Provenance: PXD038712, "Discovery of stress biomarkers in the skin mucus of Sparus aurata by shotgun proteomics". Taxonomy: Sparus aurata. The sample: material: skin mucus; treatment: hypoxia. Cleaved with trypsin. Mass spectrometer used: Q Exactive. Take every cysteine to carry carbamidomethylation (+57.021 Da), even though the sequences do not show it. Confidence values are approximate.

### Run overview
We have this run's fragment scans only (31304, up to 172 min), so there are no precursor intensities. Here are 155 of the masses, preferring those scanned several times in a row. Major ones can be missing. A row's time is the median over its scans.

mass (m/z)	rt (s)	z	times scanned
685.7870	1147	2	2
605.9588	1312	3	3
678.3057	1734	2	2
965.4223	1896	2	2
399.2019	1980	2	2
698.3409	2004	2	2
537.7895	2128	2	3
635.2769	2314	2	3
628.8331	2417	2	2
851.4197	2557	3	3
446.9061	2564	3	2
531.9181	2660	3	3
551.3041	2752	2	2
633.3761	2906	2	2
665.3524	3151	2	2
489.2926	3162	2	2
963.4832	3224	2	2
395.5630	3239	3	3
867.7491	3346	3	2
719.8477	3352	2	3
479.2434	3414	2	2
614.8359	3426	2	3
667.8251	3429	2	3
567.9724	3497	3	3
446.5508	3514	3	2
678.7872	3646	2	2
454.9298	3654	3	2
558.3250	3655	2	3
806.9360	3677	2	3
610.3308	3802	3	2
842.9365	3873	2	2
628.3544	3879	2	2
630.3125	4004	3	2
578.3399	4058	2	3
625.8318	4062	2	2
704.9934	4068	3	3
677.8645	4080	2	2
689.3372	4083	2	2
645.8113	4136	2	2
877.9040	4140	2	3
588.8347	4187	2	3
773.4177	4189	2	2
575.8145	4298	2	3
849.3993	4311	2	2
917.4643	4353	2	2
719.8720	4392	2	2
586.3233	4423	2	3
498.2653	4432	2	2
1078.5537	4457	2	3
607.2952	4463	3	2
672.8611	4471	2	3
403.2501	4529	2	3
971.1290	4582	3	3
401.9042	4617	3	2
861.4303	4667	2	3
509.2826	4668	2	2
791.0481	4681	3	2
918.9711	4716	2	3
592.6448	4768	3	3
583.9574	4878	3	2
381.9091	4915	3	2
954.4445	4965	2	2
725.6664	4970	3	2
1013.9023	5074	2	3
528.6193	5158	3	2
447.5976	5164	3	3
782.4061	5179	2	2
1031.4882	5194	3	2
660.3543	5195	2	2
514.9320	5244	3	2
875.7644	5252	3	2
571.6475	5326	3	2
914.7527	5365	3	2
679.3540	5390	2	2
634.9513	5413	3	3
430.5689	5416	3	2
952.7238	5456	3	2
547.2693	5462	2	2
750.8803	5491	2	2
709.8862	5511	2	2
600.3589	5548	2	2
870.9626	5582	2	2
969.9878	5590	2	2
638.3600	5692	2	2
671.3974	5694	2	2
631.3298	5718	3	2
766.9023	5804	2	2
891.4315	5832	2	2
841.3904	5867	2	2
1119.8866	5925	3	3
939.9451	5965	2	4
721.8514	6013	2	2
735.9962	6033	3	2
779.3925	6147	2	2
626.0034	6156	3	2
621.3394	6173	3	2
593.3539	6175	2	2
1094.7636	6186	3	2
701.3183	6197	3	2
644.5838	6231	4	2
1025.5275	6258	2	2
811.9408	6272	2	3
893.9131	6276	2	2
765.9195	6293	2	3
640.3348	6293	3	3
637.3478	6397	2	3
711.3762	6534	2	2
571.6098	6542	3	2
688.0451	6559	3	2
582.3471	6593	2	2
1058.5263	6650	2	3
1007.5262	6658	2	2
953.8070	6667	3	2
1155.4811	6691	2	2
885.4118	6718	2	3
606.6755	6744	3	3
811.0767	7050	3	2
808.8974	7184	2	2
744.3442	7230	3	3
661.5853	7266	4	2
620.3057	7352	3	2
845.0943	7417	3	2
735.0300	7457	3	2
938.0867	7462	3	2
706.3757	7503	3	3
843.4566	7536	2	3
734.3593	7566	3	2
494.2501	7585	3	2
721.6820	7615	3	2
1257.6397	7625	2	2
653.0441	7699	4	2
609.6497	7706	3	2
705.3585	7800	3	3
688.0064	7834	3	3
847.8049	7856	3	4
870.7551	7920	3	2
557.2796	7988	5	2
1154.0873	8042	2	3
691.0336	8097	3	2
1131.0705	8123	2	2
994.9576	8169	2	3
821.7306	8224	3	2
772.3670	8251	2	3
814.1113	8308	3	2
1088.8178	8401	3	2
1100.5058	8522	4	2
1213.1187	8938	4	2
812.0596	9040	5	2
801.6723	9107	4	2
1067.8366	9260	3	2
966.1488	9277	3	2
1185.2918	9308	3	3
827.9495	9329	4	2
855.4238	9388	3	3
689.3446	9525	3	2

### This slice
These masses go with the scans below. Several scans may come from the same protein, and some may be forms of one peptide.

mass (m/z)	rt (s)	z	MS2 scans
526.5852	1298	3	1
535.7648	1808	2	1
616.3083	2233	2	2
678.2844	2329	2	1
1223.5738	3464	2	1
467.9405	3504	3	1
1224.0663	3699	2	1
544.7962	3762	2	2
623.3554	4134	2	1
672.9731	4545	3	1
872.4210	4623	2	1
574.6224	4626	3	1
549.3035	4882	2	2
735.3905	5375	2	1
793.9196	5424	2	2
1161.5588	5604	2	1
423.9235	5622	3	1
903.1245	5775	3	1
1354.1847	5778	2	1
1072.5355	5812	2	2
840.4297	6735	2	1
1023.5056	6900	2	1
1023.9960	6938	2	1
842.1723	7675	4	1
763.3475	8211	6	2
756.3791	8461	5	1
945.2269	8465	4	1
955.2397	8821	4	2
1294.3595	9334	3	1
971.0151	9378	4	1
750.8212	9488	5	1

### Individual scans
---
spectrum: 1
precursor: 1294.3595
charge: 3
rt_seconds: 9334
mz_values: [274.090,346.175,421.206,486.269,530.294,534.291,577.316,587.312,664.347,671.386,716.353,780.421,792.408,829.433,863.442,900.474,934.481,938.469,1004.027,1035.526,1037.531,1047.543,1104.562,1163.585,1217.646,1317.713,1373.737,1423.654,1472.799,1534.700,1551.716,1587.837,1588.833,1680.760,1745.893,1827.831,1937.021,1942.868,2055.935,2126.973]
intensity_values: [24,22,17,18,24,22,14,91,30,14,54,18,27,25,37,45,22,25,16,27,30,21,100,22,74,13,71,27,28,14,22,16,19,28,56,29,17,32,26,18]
Fragment assignments: 1104.562 y11, 587.312 y6, 1217.646 y12, 1373.737 y14, 1745.893 y18, 716.353 y7, 900.474 y9, 1037.531 b11, 1472.799 y15, 829.433 y8, 938.469 b10, 530.294 y5, 1047.543 y10, 1588.833 y16 isotope, 486.269 PAAFV internal, 1587.837 y16
Candidate peptides:
  AWGPGLEGGIVGKPAAFVVESIGTDVGVLGFAIEGPSQAK	very likely, 90%
Another precursor seems to contribute: LSYVALDFEQEMQTAAQSSTLEK [z=2] - 534.291 b5, 577.316 y5, 664.347 y6, 792.408 y7, 863.442 y8, 934.481 y9, 1035.526 y10, 1163.585 y11, 1551.716 y14, 1680.760 y15, 1827.831 y16, 1942.868 y17, 2055.935 y18, 2126.973 y19

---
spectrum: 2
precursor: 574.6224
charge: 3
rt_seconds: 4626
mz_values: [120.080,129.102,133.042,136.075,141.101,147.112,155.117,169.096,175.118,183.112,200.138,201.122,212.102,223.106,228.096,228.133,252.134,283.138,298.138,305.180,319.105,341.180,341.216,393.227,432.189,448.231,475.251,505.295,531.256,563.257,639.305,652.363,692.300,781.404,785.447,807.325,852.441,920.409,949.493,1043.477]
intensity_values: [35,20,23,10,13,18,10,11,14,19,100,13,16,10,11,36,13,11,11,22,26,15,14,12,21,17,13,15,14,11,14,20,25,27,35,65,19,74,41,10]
Fragment assignments: 200.138 y2-H2O, 949.493 y9, 120.080 F immonium, 781.404 y7, 319.105 b3, 133.042 C(cam) immonium, 305.180 y3, 432.189 b4, 652.363 y6, 129.102 y1-H2O, 852.441 y8, 147.112 y1, 505.295 y5, 531.256 b5, 475.251 y9^2+, 201.122 y2-NH3, 298.138 PAE internal
Candidate peptides:
  TGCLVNQPAEFTVSAK	near certain, 99%
Another precursor seems to contribute: NLLDEDLCR [z=2] - 175.118 y1, 228.133 b2, 341.216 b3, 448.231 y3, 563.257 y4, 692.300 y5, 807.325 y6, 920.409 y7

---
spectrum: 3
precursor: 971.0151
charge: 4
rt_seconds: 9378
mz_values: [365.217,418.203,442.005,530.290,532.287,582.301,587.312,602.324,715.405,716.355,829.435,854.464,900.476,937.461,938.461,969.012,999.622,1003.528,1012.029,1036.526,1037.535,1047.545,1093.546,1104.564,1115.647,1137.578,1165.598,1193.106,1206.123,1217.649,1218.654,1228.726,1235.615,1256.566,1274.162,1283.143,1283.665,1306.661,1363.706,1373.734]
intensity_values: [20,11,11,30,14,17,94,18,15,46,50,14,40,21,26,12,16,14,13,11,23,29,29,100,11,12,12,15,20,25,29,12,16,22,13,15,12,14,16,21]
Same neutral mass as scan 1, in a different charge state. The peaks in common include that scan's y6, y7, y8, y9, y10, y11, y12 and y14.
Fragment assignments: 1104.564 y11, 587.312 y6, 829.435 y8, 716.355 y7, 900.476 y9, 530.290 y5, 1218.654 y12 isotope, 1047.545 y10, 938.461 b10, 1217.649 y12, 1037.535 b11, 1373.734 y14, 582.301 b6, 854.464 b18^2+, 1003.528 b21-NH3^2+, 1274.162 b27-H2O^2+, 1012.029 b21^2+
Candidate peptides:
  AWGPGLEGGIVGKPAAFVVESIGTDVGVLGFAIEGPSQAK	very likely, 90%

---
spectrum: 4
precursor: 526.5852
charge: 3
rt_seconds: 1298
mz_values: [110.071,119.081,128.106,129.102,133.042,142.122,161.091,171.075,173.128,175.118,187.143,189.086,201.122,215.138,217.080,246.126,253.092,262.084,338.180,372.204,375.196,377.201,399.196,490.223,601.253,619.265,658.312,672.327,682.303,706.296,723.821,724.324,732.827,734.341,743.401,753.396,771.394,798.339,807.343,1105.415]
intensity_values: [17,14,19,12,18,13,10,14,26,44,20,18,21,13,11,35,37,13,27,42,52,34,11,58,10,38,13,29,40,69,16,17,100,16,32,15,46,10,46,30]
Fragment assignments: 732.827 y13^2+, 706.296 y6, 490.223 y4, 375.196 y3, 771.394 b7, 807.343 y7, 175.118 y1, 682.303 y12^2+, 619.265 y5, 743.401 a7, 672.327 b6, 173.128 VT-CO internal, 201.122 VT internal, 187.143 a2, 189.086 TS internal, 724.324 y13-H2O^2+ isotope, 723.821 y13-H2O^2+, 171.075 TS-H2O internal, 215.138 b2, 217.080 SE internal, 601.253 y5-H2O, 161.091 TS-CO internal
Candidate peptides:
  ITERDGVTSEDAER	near certain, 99%

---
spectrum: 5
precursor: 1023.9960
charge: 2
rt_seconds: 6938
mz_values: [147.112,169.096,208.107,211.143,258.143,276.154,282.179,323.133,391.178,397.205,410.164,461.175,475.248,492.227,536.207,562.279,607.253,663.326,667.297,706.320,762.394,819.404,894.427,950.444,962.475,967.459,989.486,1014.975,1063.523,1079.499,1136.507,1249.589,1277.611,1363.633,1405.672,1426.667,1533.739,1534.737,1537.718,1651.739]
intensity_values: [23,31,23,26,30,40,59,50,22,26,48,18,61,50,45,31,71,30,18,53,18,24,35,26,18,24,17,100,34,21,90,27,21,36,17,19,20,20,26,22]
Fragment assignments: 475.248 y5, 282.179 b3, 1063.523 y11, 562.279 y6, 663.326 y7, 211.143 b2, 397.205 PAID internal, 147.112 y1, 1651.739 y16, 1277.611 y13, 762.394 y8, 962.475 y10, 1405.672 y14
Candidate peptides:
  IPAIDMQDVTAEVTSPSGSK with an M+1 precursor	toss-up, 60%
  IPAIDMQ[Deamidated]DVTAEVTSPSGSK	long shot, 10%
Another precursor seems to contribute: QPNSSGLNIGEMIVDTDEK [z=2] - 276.154 y2, 391.178 y3, 492.227 y4, 607.253 y5, 706.320 y6, 819.404 y7, 950.444 y8, 1136.507 y10, 1249.589 y11, 1363.633 y12, 1533.739 y14

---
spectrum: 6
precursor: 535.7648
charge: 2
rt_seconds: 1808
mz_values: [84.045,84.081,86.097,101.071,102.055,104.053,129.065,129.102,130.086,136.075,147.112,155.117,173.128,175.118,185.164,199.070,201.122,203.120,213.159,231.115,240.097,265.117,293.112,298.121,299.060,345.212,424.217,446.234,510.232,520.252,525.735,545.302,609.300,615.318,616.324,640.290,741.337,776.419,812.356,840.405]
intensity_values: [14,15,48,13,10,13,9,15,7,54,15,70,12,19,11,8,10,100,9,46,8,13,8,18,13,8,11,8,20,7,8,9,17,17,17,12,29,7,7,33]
Fragment assignments: 203.120 a2, 136.075 Y immonium, 231.115 b2, 840.405 y7, 741.337 y6, 147.112 y1, 84.081 K-NH3 immonium, 129.102 y1-H2O, 104.053 M immonium, 173.128 VT-CO internal, 640.290 y5, 424.217 y3, 201.122 VT internal, 130.086 y1-NH3
Candidate peptides:
  VMVTTDNYK	near certain, 99%

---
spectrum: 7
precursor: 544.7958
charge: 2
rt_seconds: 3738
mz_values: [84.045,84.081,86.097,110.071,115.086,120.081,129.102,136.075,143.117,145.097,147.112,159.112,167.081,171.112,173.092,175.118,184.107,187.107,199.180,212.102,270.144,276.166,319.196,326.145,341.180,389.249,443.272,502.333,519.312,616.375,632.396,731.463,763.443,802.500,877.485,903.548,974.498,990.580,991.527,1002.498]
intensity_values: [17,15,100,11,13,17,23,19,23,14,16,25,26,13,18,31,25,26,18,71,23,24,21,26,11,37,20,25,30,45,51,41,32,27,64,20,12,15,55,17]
Fragment assignments: 86.097 L/I immonium, 212.102 b2, 877.485 y7, 991.527 y8, 616.375 y5, 389.249 y3, 763.443 y6, 175.118 y1, 326.145 b3, 184.107 a2, 502.333 y4, 276.166 y2, 120.081 F immonium, 974.498 y8-NH3
Candidate peptides:
  PNNFNIITR	near certain, 99%

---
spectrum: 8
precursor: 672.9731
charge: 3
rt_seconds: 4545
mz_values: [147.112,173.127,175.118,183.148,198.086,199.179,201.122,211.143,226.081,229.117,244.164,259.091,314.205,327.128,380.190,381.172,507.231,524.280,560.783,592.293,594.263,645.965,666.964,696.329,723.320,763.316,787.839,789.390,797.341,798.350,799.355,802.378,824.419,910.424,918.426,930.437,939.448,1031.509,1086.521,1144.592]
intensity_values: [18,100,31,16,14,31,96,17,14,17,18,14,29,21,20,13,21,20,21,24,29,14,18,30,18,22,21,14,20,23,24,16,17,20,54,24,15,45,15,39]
Fragment assignments: 175.118 y1, 696.329 y6, 327.128 b3-NH3, 787.839 y13^2+, 524.280 y4, 666.964 precursor-H2O^3+, 723.320 y12^2+, 824.419 y7, 939.448 y8, 226.081 b2-NH3
Candidate peptides:
  QNTVEVM[Oxidation]MEDKGDSVYR	toss-up, 55%
  QNTVEVMM[Oxidation]EDKGDSVYR	long shot, 35%

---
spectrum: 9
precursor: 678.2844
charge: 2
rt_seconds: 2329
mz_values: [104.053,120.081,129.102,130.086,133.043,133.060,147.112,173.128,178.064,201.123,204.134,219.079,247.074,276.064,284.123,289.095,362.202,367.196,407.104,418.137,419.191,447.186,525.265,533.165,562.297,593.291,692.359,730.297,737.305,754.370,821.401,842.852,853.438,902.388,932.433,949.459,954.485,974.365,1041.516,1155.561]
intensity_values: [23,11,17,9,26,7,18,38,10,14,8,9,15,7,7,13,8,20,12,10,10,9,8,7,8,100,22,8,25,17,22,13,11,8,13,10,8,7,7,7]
Fragment assignments: 593.291 y5, 133.043 C(cam) immonium, 104.053 M immonium, 821.401 y7, 692.359 y6, 367.196 y3, 147.112 y1, 129.102 y1-H2O, 247.074 b2, 932.433 y8-NH3, 289.095 CQ internal, 407.104 b3, 418.137 CQE internal, 949.459 y8, 219.079 a2, 130.086 y1-NH3, 447.186 PEGY internal, 284.123 PEG internal, 276.064 DC internal, 533.165 DCQE internal
Candidate peptides:
  MDCQEVPEGYK	near certain, 99%

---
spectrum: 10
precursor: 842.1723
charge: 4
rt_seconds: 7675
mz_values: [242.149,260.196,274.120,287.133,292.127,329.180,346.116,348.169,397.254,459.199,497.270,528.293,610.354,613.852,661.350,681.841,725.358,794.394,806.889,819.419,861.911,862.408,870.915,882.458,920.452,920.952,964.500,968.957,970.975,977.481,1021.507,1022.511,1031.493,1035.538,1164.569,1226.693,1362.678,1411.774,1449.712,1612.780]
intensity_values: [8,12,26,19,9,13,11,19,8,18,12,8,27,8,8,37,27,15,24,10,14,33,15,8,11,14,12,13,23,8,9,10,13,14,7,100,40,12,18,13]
Fragment assignments: 1362.678 y12, 681.841 y12^2+, 862.408 y15-NH3^2+, 725.358 y13^2+, 610.354 b6, 806.889 y14^2+, 970.975 y17^2+, 287.133 b3, 1449.712 y13, 870.915 y15^2+, 794.394 y6, 1035.538 y9, 861.911 y15-H2O^2+, 920.952 y16^2+ isotope, 329.180 TVQ internal, 1612.780 y14, 260.196 y2, 964.500 y8, 497.270 b5, 920.452 y16^2+, 292.127 QY internal, 528.293 y4, 397.254 y3, 242.149 AGL internal, 1164.569 y10
Candidate peptides:
  SAQPLITDNLDGTVTVQYSPTEAGLHEMHIK	near certain, 99%

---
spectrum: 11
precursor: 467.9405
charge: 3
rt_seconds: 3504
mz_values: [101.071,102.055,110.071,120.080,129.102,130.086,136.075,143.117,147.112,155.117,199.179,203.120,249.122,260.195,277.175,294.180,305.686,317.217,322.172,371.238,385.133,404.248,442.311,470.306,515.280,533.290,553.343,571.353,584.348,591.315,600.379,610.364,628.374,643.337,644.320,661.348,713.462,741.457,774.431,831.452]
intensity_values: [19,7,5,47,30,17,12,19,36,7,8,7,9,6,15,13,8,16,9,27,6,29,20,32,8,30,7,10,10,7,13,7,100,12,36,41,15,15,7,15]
Fragment assignments: 628.374 b6, 661.348 y6, 147.112 y1, 644.320 y6-NH3, 470.306 b4, 533.290 y5, 129.102 y1-H2O, 404.248 y4, 371.238 b3, 442.311 a4, 101.071 Q immonium, 130.086 y1-NH3, 317.217 y3, 741.457 b7, 713.462 a7, 277.175 b5-H2O^2+, 831.452 y8, 600.379 a6, 643.337 y6-H2O, 571.353 b5, 322.172 y6-H2O^2+, 515.280 y5-H2O, 305.686 b6-H2O^2+, 553.343 b5-H2O, 774.431 y7, 610.364 b6-H2O, 102.055 E immonium, 260.195 y2
Candidate peptides:
  RLTVTGLQESGLK	near certain, 99%

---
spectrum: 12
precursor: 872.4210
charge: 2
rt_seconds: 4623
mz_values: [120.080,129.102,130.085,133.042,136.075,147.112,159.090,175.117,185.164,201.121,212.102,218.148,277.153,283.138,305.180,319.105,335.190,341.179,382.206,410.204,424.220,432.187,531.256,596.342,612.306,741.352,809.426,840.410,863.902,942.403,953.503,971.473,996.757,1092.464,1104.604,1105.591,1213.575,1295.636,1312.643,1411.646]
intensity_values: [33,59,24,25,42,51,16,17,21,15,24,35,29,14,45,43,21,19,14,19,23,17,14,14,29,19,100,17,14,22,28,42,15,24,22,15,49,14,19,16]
Compared with scan 2, the neutral mass is about 21.98 Da heavier. Recurring here: scan 2's b3, b4, b5, y1 and y3. Moved by the same mass: that scan's y9 to 971.473.
Fragment assignments: 129.102 y1-H2O, 147.112 y1, 1213.575 y11, 305.180 y3, 319.105 b3, 971.473 y9, 218.148 y2, 120.080 F immonium, 133.042 C(cam) immonium, 130.085 y1-NH3, 1092.464 b10, 1312.643 y12, 432.187 b4, 201.121 y2-NH3, 531.256 b5, 863.902 precursor-NH3^2+
Candidate peptides:
  TGCLVNQPAEFTVSAK, carrying a sodium ion in place of a proton (+21.982 Da) at an undetermined site	very likely, 90%

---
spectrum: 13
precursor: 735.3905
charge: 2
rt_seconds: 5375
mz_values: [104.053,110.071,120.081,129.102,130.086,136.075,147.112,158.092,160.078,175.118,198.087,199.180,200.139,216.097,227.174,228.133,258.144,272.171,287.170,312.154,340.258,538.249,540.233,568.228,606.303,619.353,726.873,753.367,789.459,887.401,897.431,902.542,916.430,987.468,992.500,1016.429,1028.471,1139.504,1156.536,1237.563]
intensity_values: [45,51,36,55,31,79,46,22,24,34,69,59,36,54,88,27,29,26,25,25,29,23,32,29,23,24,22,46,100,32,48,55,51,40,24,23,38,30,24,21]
Fragment assignments: 789.459 y7, 902.542 y8, 110.071 H immonium, 104.053 M immonium, 120.081 F immonium, 175.118 y1, 540.233 a5, 258.144 GIS internal, 568.228 b5, 272.171 y2, 619.353 y5, 158.092 y1-NH3, 726.873 precursor-NH3^2+
Candidate peptides:
  MANNHIGISFIPR	very likely, 90%
Another precursor seems to contribute: GSAVQMYPVDFEK [z=2] - 147.112 y1, 216.097 b3, 538.249 y4, 897.431 y7, 1028.471 y8, 1156.536 y9

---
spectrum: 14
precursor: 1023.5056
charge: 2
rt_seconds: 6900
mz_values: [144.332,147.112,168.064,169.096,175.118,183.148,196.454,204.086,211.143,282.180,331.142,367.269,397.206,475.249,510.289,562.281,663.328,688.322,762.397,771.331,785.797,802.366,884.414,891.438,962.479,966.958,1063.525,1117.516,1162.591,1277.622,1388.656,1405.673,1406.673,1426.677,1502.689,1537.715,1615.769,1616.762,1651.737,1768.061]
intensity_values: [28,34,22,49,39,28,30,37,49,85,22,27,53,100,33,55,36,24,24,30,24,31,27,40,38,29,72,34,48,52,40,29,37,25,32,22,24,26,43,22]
Fragment assignments: 475.249 y5, 282.180 b3, 1063.525 y11, 562.281 y6, 397.206 PAID internal, 1277.622 y13, 169.096 PA internal, 211.143 b2, 1162.591 y12, 1651.737 y16, 1388.656 y14-NH3, 891.438 y9, 962.479 y10, 1406.673 y14 isotope, 663.328 y7, 147.112 y1, 510.289 b5, 1405.673 y14, 966.958 y19^2+, 183.148 a2, 884.414 b8, 762.397 y8
Candidate peptides:
  IPAIDMQDVTAEVTSPSGSK	near certain, 99%

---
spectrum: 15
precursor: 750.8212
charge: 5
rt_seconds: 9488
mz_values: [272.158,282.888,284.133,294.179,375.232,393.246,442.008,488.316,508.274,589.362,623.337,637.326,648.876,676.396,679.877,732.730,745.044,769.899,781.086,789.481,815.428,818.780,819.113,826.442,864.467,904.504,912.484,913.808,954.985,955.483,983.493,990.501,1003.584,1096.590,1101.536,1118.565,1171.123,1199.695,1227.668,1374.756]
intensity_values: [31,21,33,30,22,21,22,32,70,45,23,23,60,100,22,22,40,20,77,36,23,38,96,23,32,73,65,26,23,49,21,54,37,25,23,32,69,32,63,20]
Fragment assignments: 676.396 y6, 819.113 b23^3+ isotope, 781.086 b22^3+, 904.504 y8, 508.274 PPVVD internal, 1171.123 b22^2+, 912.484 b18-H2O^2+, 1227.668 b23^2+, 648.876 y12^2+, 589.362 y5, 818.780 b23^3+, 789.481 y7, 864.467 b7, 488.316 y4, 1199.695 y11, 294.179 PPV internal, 623.337 b11^2+, 679.877 b12^2+, 375.232 y3, 393.246 PPVV internal
Candidate peptides:
  TLYVHLHPGLNLGGGSQPRPVFIPPVVDLSTLISR	very likely, 90%

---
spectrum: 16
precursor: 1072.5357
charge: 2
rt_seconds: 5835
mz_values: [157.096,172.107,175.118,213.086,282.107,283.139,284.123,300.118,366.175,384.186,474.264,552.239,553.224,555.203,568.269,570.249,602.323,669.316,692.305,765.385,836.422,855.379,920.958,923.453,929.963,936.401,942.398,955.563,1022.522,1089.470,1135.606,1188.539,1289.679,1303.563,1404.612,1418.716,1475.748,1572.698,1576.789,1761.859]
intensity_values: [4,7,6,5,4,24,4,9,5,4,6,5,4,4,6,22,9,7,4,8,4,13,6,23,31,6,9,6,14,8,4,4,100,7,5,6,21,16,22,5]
Fragment assignments: 1289.679 y13, 929.963 y19^2+, 283.139 PGQ internal, 923.453 y9, 1576.789 y16, 570.249 PGQTGE internal, 1475.748 y15, 1022.522 y10, 855.379 b9, 602.323 y6, 765.385 y7, 669.316 b7, 175.118 y1, 474.264 y4, 1418.716 y14, 568.269 b6, 920.958 y19-H2O^2+, 1761.859 y18, 384.186 PGQT internal, 157.096 b2, 284.123 GEP internal, 836.422 y8, 1135.606 y11
Candidate peptides:
  VGEPGQTGEPGLVSAYGAGLER	near certain, 99%

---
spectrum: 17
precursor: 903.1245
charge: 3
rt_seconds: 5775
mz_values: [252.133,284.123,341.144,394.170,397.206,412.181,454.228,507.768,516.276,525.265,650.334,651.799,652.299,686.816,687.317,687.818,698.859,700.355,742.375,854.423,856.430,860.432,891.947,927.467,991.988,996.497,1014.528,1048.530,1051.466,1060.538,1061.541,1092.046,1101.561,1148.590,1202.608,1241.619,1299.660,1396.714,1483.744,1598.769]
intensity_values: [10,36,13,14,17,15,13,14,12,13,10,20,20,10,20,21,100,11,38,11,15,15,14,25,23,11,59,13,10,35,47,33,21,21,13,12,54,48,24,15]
Fragment assignments: 698.859 y15^2+, 1014.528 y11, 1299.660 y14, 1396.714 y15, 742.375 y16^2+, 284.123 PGE internal, 1092.046 y23^2+, 927.467 y20^2+, 1483.744 y16, 991.988 y21^2+, 1101.561 y12, 1148.590 y24^2+, 397.206 PGEL internal, 860.432 y27^3+, 412.181 b5, 856.430 y18^2+, 1598.769 y17, 891.947 y19^2+, 507.768 y11^2+, 394.170 b5-H2O, 1048.530 y22^2+, 525.265 b6, 341.144 GPGE internal, 1202.608 y13, 1241.619 y26^2+, 516.276 y6, 996.497 b11, 854.423 b9, 650.334 y14^2+
Candidate peptides:
  AGPGELSLEAALDSPPTSPTGSRPGSGAK	near certain, 99%

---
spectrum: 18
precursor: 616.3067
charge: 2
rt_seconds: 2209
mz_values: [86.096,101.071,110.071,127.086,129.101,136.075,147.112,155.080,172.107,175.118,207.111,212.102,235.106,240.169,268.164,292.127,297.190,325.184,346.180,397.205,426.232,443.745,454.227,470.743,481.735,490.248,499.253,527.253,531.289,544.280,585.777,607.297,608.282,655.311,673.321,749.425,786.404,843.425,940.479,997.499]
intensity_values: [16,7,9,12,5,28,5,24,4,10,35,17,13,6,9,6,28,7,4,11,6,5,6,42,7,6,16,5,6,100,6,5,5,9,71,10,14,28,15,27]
Fragment assignments: 544.280 y5, 673.321 y6, 470.743 y9^2+, 207.111 a2, 843.425 y8, 136.075 Y immonium, 997.499 y10, 155.080 GP internal, 212.102 GPG internal, 499.253 y10^2+, 86.096 L/I immonium, 940.479 y9, 786.404 y7, 235.106 b2, 127.086 GP-CO internal, 397.205 PGIE internal, 175.118 y1, 655.311 y6-H2O, 268.164 PGI internal, 325.184 GPGI internal, 292.127 b3, 490.248 y10-H2O^2+, 527.253 y5-NH3, 607.297 precursor-H2O^2+, 346.180 y3
Candidate peptides:
  AYGPGIEPTGNR	near certain, 99%

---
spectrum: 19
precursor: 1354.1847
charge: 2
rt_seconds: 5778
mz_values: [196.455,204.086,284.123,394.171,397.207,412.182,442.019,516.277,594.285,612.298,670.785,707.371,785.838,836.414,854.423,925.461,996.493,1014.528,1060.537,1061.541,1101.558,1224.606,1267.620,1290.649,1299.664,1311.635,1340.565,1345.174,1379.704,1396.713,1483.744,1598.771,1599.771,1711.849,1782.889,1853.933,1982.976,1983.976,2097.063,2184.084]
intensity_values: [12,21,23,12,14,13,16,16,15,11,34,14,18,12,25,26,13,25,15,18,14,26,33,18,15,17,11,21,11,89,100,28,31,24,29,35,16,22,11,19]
Same neutral mass as scan 17, in a different charge state and at about the same time. The peaks in common include scan 17's b11, y6, y11, y12, y14, y15, y16 and y17.
Fragment assignments: 1483.744 y16, 1396.713 y15, 1853.933 y20, 1599.771 y17 isotope, 1782.889 y19, 1598.771 y17, 1224.606 b13, 925.461 b10, 1014.528 y11, 854.423 b9, 1711.849 y18, 284.123 PGE internal, 1983.976 y21 isotope, 1345.174 precursor-H2O^2+, 1311.635 b14, 516.277 y6, 1982.976 y21, 594.285 b7-H2O, 1299.664 y14, 1101.558 y12, 397.207 PGEL internal, 707.371 b8-H2O, 996.493 b11, 412.182 b5, 394.171 b5-H2O, 836.414 b9-H2O, 1379.704 y15-NH3, 612.298 b7
Candidate peptides:
  AGPGELSLEAALDSPPTSPTGSRPGSGAK	very likely, 90%

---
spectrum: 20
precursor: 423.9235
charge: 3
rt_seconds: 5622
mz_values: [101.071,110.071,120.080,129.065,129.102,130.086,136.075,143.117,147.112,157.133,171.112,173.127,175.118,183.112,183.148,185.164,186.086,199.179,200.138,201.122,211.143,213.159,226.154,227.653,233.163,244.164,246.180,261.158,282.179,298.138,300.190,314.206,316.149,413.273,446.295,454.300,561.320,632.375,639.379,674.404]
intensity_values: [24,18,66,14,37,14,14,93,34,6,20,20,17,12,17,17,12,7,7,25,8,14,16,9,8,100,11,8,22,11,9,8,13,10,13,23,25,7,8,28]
Fragment assignments: 244.164 y2, 120.080 F immonium, 129.102 y1-H2O, 147.112 y1, 201.122 b2, 101.071 Q immonium, 454.300 y4, 282.179 b3-H2O, 173.127 a2, 185.164 VL-CO internal, 183.148 PI-CO internal, 226.154 y2-H2O, 213.159 VL internal, 130.086 y1-NH3, 129.065 AG internal, 183.112 b2-H2O, 186.086 GQ internal, 413.273 b4, 300.190 b3, 227.653 y4^2+, 211.143 PI internal, 261.158 LF internal, 233.163 LF-CO internal, 314.206 TVL internal, 639.379 y6
Candidate peptides:
  VTVLFAGQPIPK	near certain, 99%

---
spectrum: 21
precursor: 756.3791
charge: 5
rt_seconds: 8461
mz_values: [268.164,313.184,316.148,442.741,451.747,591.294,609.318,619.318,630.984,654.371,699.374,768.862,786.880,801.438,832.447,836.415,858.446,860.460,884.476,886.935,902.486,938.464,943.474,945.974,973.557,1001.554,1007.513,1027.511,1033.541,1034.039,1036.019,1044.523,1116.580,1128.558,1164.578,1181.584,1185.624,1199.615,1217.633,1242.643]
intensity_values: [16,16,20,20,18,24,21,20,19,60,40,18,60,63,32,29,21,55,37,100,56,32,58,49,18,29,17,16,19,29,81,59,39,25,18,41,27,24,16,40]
Fragment assignments: 886.935 y15^2+, 1036.019 y18^2+, 801.438 b7, 786.880 y13^2+, 654.371 b6, 1044.523 y9, 943.474 y16^2+, 902.486 b8, 1181.584 y10, 1116.580 b10, 884.476 b8-H2O, 832.447 y7, 836.415 y14^2+, 1001.554 b9, 1128.558 y20^2+, 591.294 y10^2+, 1199.615 b11-H2O, 609.318 b11^2+, 442.741 b8-H2O^2+, 316.148 TVD internal, 973.557 a9, 451.747 b8^2+, 1007.513 y17^2+, 1217.633 b11, 268.164 PAV internal
Candidate peptides:
  VMRPAVFTVDTFSAGQGQITVYLDHPDGTREELK	very likely, 90%

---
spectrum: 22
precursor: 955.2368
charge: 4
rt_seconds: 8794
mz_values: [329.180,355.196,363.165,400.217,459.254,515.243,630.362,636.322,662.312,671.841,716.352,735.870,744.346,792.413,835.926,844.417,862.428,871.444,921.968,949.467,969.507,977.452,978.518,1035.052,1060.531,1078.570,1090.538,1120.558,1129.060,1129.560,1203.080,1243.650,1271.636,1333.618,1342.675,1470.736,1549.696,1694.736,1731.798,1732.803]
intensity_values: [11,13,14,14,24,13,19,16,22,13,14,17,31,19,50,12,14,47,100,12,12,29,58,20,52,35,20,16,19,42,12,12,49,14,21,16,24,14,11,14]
Fragment assignments: 921.968 y17^2+, 978.518 y18^2+, 835.926 y15^2+, 1271.636 y11, 871.444 y16^2+, 1078.570 y20^2+, 977.452 b10, 1549.696 b15, 662.312 b7, 1342.675 y12, 1090.538 b11, 1035.052 y19^2+, 792.413 y14^2+, 630.362 y5, 735.870 y13^2+, 1470.736 y13, 636.322 y11^2+, 1333.618 b13, 862.428 b9, 400.217 b5, 1732.803 b17-H2O isotope, 515.243 b6, 671.841 y12^2+, 844.417 b9-H2O, 969.507 y18-H2O^2+, 1731.798 b17-H2O, 329.180 b4
Candidate peptides:
  LGSAADFSLDINETDLSLLTASIQAPSGRDEPCLLK	near certain, 99%

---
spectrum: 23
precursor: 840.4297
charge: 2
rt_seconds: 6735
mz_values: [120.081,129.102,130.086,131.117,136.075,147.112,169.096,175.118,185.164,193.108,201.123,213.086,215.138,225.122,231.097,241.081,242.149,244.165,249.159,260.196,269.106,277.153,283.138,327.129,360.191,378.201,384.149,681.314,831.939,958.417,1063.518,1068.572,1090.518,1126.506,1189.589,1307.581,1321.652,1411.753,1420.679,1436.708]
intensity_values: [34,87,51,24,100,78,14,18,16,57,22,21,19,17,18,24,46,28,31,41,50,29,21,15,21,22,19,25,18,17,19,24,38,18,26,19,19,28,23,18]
Fragment assignments: 136.075 Y immonium, 129.102 y1-H2O, 147.112 y1, 130.086 y1-NH3, 269.106 b2, 260.196 y2, 1411.753 y12, 681.314 b6, 1307.581 b11, 1126.506 b10-H2O, 958.417 b8
Candidate peptides:
  HMGNLQYNVSYLLK	very likely, 90%

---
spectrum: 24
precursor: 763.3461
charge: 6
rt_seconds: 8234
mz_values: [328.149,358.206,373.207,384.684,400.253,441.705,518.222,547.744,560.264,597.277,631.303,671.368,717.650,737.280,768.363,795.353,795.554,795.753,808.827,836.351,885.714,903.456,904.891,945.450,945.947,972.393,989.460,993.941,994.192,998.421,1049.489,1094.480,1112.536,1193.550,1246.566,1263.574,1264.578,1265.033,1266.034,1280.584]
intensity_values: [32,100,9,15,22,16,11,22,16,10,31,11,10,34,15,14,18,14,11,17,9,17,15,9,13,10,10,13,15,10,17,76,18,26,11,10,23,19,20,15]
Fragment assignments: 358.206 y3, 1094.480 y10, 328.149 PTE internal, 631.303 y6, 1193.550 y11, 547.744 y10^2+, 560.264 y5, 441.705 y8^2+, 768.363 y7, 384.684 y7^2+, 945.947 y17^2+ isotope, 518.222 PGEYA internal, 597.277 y11^2+, 945.450 y17^2+
Candidate peptides:
  YLPTEPGEYAIHVTCDEEDIEHSPFMAHIVPDNHASDPNK	toss-up, 60%

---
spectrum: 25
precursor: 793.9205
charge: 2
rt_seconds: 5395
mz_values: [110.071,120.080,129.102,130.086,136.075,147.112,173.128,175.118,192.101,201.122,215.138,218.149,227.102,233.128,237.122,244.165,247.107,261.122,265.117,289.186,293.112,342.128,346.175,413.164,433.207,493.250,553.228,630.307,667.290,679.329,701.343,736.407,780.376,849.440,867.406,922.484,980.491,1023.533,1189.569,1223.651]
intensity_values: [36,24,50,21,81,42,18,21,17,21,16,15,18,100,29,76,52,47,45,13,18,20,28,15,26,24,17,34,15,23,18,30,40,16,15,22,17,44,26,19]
Fragment assignments: 136.075 Y immonium, 244.165 y2, 247.107 b2-H2O, 129.102 y1-H2O, 265.117 b2, 1023.533 y9, 147.112 y1, 110.071 H immonium, 736.407 y7, 237.122 a2, 346.175 b3-H2O, 433.207 b4-H2O, 922.484 y8, 201.122 TV internal, 130.086 y1-NH3, 1223.651 y11, 173.128 TV-CO internal, 215.138 IT internal
Candidate peptides:
  YTVSITWGGQHIPK	near certain, 99%

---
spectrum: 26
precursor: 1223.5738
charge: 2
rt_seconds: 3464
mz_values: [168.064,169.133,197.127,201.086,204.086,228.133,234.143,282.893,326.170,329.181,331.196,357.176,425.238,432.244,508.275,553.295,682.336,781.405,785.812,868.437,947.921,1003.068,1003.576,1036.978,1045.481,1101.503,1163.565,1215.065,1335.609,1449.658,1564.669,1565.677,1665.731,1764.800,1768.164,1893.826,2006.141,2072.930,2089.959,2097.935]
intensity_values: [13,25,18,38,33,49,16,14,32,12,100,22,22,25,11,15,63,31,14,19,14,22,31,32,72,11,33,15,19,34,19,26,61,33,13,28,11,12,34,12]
Fragment assignments: 331.196 y3, 1045.481 y20^2+, 682.336 b7, 1665.731 b17, 228.133 b3, 201.086 AE internal, 1449.658 y14, 2089.959 y20, 1764.800 b18, 1163.565 y11, 1036.978 y20-NH3^2+, 326.170 EPV internal, 781.405 b8, 1893.826 y18, 1565.677 y15 isotope, 432.244 y4, 169.133 PV-CO internal, 357.176 b4, 425.238 PVEV internal, 1564.669 y15, 1335.609 y13, 868.437 y8, 197.127 PV internal, 234.143 y2, 553.295 b6, 2072.930 y20-NH3, 2097.935 b21-H2O, 329.181 a4
Candidate peptides:
  GVAEPVEVTDNGDGTHSVSYTPSK	near certain, 99%

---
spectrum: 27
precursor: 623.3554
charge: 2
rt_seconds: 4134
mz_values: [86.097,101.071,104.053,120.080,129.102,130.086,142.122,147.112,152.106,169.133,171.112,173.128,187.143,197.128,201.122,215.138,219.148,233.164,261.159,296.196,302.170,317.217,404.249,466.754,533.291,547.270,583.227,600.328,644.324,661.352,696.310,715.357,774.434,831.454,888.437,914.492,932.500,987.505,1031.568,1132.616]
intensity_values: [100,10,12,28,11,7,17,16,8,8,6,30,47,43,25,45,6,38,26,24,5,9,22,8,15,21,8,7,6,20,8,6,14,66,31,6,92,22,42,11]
Relative to scan 11, the neutral mass is about 156.10 Da lighter. Shared peaks include that scan's y1, y3, y4, y5, y6, y7 and y8. Shifted by that mass: scan 11's b3 to 215.138 (b2 here).
Fragment assignments: 86.097 L/I immonium, 932.500 y9, 831.454 y8, 187.143 a2, 215.138 b2, 197.128 b2-H2O, 1031.568 y10, 173.128 TV-CO internal, 201.122 TV internal, 296.196 b3-H2O, 404.249 y4, 661.352 y6, 147.112 y1, 533.291 y5, 774.434 y7, 1132.616 y11, 129.102 y1-H2O, 101.071 Q immonium, 317.217 y3, 466.754 y9^2+, 130.086 y1-NH3, 171.112 GL internal, 644.324 y6-NH3, 914.492 y9-H2O, 302.170 TVT internal
Candidate peptides:
  LTVTGLQESGLK	near certain, 99%

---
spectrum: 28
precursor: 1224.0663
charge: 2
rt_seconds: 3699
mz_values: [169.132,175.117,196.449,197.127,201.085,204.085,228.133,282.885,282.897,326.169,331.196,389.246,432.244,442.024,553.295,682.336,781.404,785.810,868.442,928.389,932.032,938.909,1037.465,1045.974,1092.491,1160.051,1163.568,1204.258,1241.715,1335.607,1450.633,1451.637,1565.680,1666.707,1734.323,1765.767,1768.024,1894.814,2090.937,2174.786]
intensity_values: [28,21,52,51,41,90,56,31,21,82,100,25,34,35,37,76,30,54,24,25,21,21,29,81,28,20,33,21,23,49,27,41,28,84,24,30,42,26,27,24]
Compared with scan 26, the neutral mass is about 0.99 Da heavier. The peaks in common include scan 26's b6, b7, b8, y3, y4, y8, y11 and y13. Moved by the same mass: scan 26's b17 to 1666.707, b18 to 1765.767, y14 to 1450.633, y18 to 1894.814, y20 to 2090.937.
Fragment assignments: 331.196 y3, 1666.707 b17, 326.169 EPV internal, 1045.974 y20^2+, 682.336 b7, 228.133 b3, 197.127 PV internal, 1335.607 y13, 1451.637 y14 isotope, 201.085 AE internal, 553.295 b6, 432.244 y4, 1163.568 y11, 1765.767 b18, 781.404 b8, 1037.465 y20-NH3^2+, 169.132 PV-CO internal, 2090.937 y20, 1450.633 y14, 1894.814 y18, 868.442 y8, 938.909 y18-H2O^2+
Candidate peptides:
  GVAEPVEVTDN[Deamidated]GDGTHSVSYTPSK	near certain, 99%

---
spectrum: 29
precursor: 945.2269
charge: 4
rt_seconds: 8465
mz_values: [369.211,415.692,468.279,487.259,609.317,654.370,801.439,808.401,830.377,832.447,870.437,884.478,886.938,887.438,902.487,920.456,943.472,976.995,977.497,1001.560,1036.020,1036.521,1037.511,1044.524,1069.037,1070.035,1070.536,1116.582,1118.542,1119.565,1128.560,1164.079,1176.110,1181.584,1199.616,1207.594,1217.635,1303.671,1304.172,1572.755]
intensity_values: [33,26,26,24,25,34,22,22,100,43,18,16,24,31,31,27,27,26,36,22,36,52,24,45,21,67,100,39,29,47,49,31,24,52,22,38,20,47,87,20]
Same neutral mass as scan 21, in a different charge state and at about the same time. The peaks in common include that scan's b11^2+, y7, y9, y10, y15^2+, y16^2+, y18^2+ and y20^2+.
Fragment assignments: 1181.584 y10, 1036.521 y18^2+ isotope, 1128.560 y20^2+, 1044.524 y9, 832.447 y7, 1116.582 b10, 1207.594 y22^2+, 1036.020 y18^2+, 654.370 b6, 1164.079 y21^2+, 887.438 y15^2+ isotope, 902.487 b8, 920.456 y33^4+, 943.472 y16^2+, 609.317 b11^2+, 886.938 y15^2+, 801.439 b7, 1001.560 b9, 1199.616 b11-H2O, 1217.635 b11, 1572.755 y13, 884.478 b8-H2O
Candidate peptides:
  VMRPAVFTVDTFSAGQGQITVYLDHPDGTREELK	very likely, 90%

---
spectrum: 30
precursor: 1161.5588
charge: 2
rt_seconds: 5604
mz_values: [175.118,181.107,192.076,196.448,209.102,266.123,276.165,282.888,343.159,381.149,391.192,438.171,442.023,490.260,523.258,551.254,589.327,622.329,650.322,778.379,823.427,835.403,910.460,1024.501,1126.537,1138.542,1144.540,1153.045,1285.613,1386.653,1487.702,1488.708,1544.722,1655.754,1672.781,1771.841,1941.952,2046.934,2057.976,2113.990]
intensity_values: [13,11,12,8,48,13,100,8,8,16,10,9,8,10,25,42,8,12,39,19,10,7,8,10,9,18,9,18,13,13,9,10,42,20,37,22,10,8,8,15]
Fragment assignments: 276.165 y2, 209.102 b2, 551.254 b6, 1544.722 y14, 650.322 b7, 1672.781 y15, 523.258 a6, 1771.841 y16, 1655.754 y15-NH3, 778.379 b8, 1138.542 y10, 1153.045 precursor-NH3^2+, 381.149 b4, 2113.990 y20, 266.123 b3, 175.118 y1, 1285.613 y11, 1386.653 y12, 622.329 a7, 181.107 a2, 391.192 y3, 490.260 y4, 823.427 y7, 1488.708 y13 isotope, 1024.501 y9, 1941.952 y18, 438.171 b5, 1487.702 y13, 2046.934 b20, 910.460 y8, 343.159 GDGL internal, 589.327 y5, 835.403 b9
Candidate peptides:
  AHGDGLVQGTTFNNSSFVVDTR	near certain, 99%

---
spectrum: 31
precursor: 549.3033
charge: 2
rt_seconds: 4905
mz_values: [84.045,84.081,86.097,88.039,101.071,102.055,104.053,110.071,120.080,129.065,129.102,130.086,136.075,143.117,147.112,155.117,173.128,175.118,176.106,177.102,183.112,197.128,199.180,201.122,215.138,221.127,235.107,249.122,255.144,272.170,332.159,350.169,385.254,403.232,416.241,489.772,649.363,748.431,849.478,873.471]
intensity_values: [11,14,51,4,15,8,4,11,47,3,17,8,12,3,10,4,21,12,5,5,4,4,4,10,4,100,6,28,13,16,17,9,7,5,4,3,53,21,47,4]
Fragment assignments: 221.127 a2, 649.363 y5, 86.097 L/I immonium, 849.478 y7, 120.080 F immonium, 249.122 b2, 173.128 TV-CO internal, 748.431 y6, 332.159 b3-H2O, 272.170 y2, 255.144 y2-NH3, 136.075 Y immonium, 175.118 y1, 201.122 TV internal, 350.169 b3, 385.254 y3, 183.112 TV-H2O internal, 416.241 y7-H2O^2+, 489.772 y8-H2O^2+
Candidate peptides:
  TFTVTYIPR	near certain, 99%

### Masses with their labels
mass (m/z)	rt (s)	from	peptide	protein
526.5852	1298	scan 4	ITERDGVTSEDAER	COASY
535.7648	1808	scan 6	VMVTTDNYK	FLNB
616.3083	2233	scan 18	AYGPGIEPTGNR	FLNB
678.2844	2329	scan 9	MDCQEVPEGYK	FLNB
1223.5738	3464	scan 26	GVAEPVEVTDNGDGTHSVSYTPSK	FLNB
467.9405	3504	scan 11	RLTVTGLQESGLK	FLNB
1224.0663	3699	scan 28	GVAEPVEVTDN[Deamidated]GDGTHSVSYTPSK	FLNB
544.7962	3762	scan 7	PNNFNIITR	FLNB
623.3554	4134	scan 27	LTVTGLQESGLK	FLNB
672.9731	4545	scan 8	QNTVEVM[Oxidation]MEDKGDSVYR (site uncertain)	FLNB
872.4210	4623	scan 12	TGCLVNQPAEFTVSAK with a sodium ion in place of a proton (+21.982 Da) (unlocalised)	FLNB
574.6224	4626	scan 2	TGCLVNQPAEFTVSAK	FLNB
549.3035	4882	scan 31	TFTVTYIPR	FLNB
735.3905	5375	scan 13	MANNHIGISFIPR	FLNB
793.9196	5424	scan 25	YTVSITWGGQHIPK	FLNB
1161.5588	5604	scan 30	AHGDGLVQGTTFNNSSFVVDTR	FLNB
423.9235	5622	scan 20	VTVLFAGQPIPK	FLNB
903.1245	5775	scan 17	AGPGELSLEAALDSPPTSPTGSRPGSGAK	FLNB
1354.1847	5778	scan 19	AGPGELSLEAALDSPPTSPTGSRPGSGAK	FLNB
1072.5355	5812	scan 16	VGEPGQTGEPGLVSAYGAGLER	FLNB
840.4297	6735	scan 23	HMGNLQYNVSYLLK	FLNB
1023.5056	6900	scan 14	IPAIDMQDVTAEVTSPSGSK	FLNB
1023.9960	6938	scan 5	IPAIDMQDVTAEVTSPSGSK with an M+1 precursor (uncertain)	FLNB, if the peptide is right
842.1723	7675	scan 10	SAQPLITDNLDGTVTVQYSPTEAGLHEMHIK	FLNB
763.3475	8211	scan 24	YLPTEPGEYAIHVTCDEEDIEHSPFMAHIVPDNHASDPNK (uncertain)	FLNB, if the peptide is right
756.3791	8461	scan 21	VMRPAVFTVDTFSAGQGQITVYLDHPDGTREELK	FLNB
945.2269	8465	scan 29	VMRPAVFTVDTFSAGQGQITVYLDHPDGTREELK	FLNB
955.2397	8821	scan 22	LGSAADFSLDINETDLSLLTASIQAPSGRDEPCLLK	FLNB
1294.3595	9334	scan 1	AWGPGLEGGIVGKPAAFVVESIGTDVGVLGFAIEGPSQAK	FLNB
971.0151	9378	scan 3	AWGPGLEGGIVGKPAAFVVESIGTDVGVLGFAIEGPSQAK	FLNB
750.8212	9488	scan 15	TLYVHLHPGLNLGGGSQPRPVFIPPVVDLSTLISR	COASY

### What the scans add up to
- Scans 1, 2, 3, 6, 7, 8, 9, 10, 11, 12, 13, 14, 16, 17, 18, 19, 20, 21, 22, 23, 25, 26, 27, 28, 29, 30 and 31: 22 peptides of Filamin B (FLNB, A0A671XMJ7). These scans cover residues 258-303, 313-321, 328-339, 399-415, 523-536, 554-593, 658-673, 1157-1185, 1354-1362, 1472-1495, 1709-1717, 1755-1785, 1904-1939, 1941-1953, 1991-2012, 2105-2124, 2273-2285, 2359-2380, 2413-2423 and 2549-2562 of its 2588 residues. Scans 5 and 24 may belong here too.
- Scans 4 and 15: 2 peptides of Bifunctional coenzyme A synthase (COASY, A0A671YIP6). These scans cover residues 36-70 and 490-503 of its 553 residues.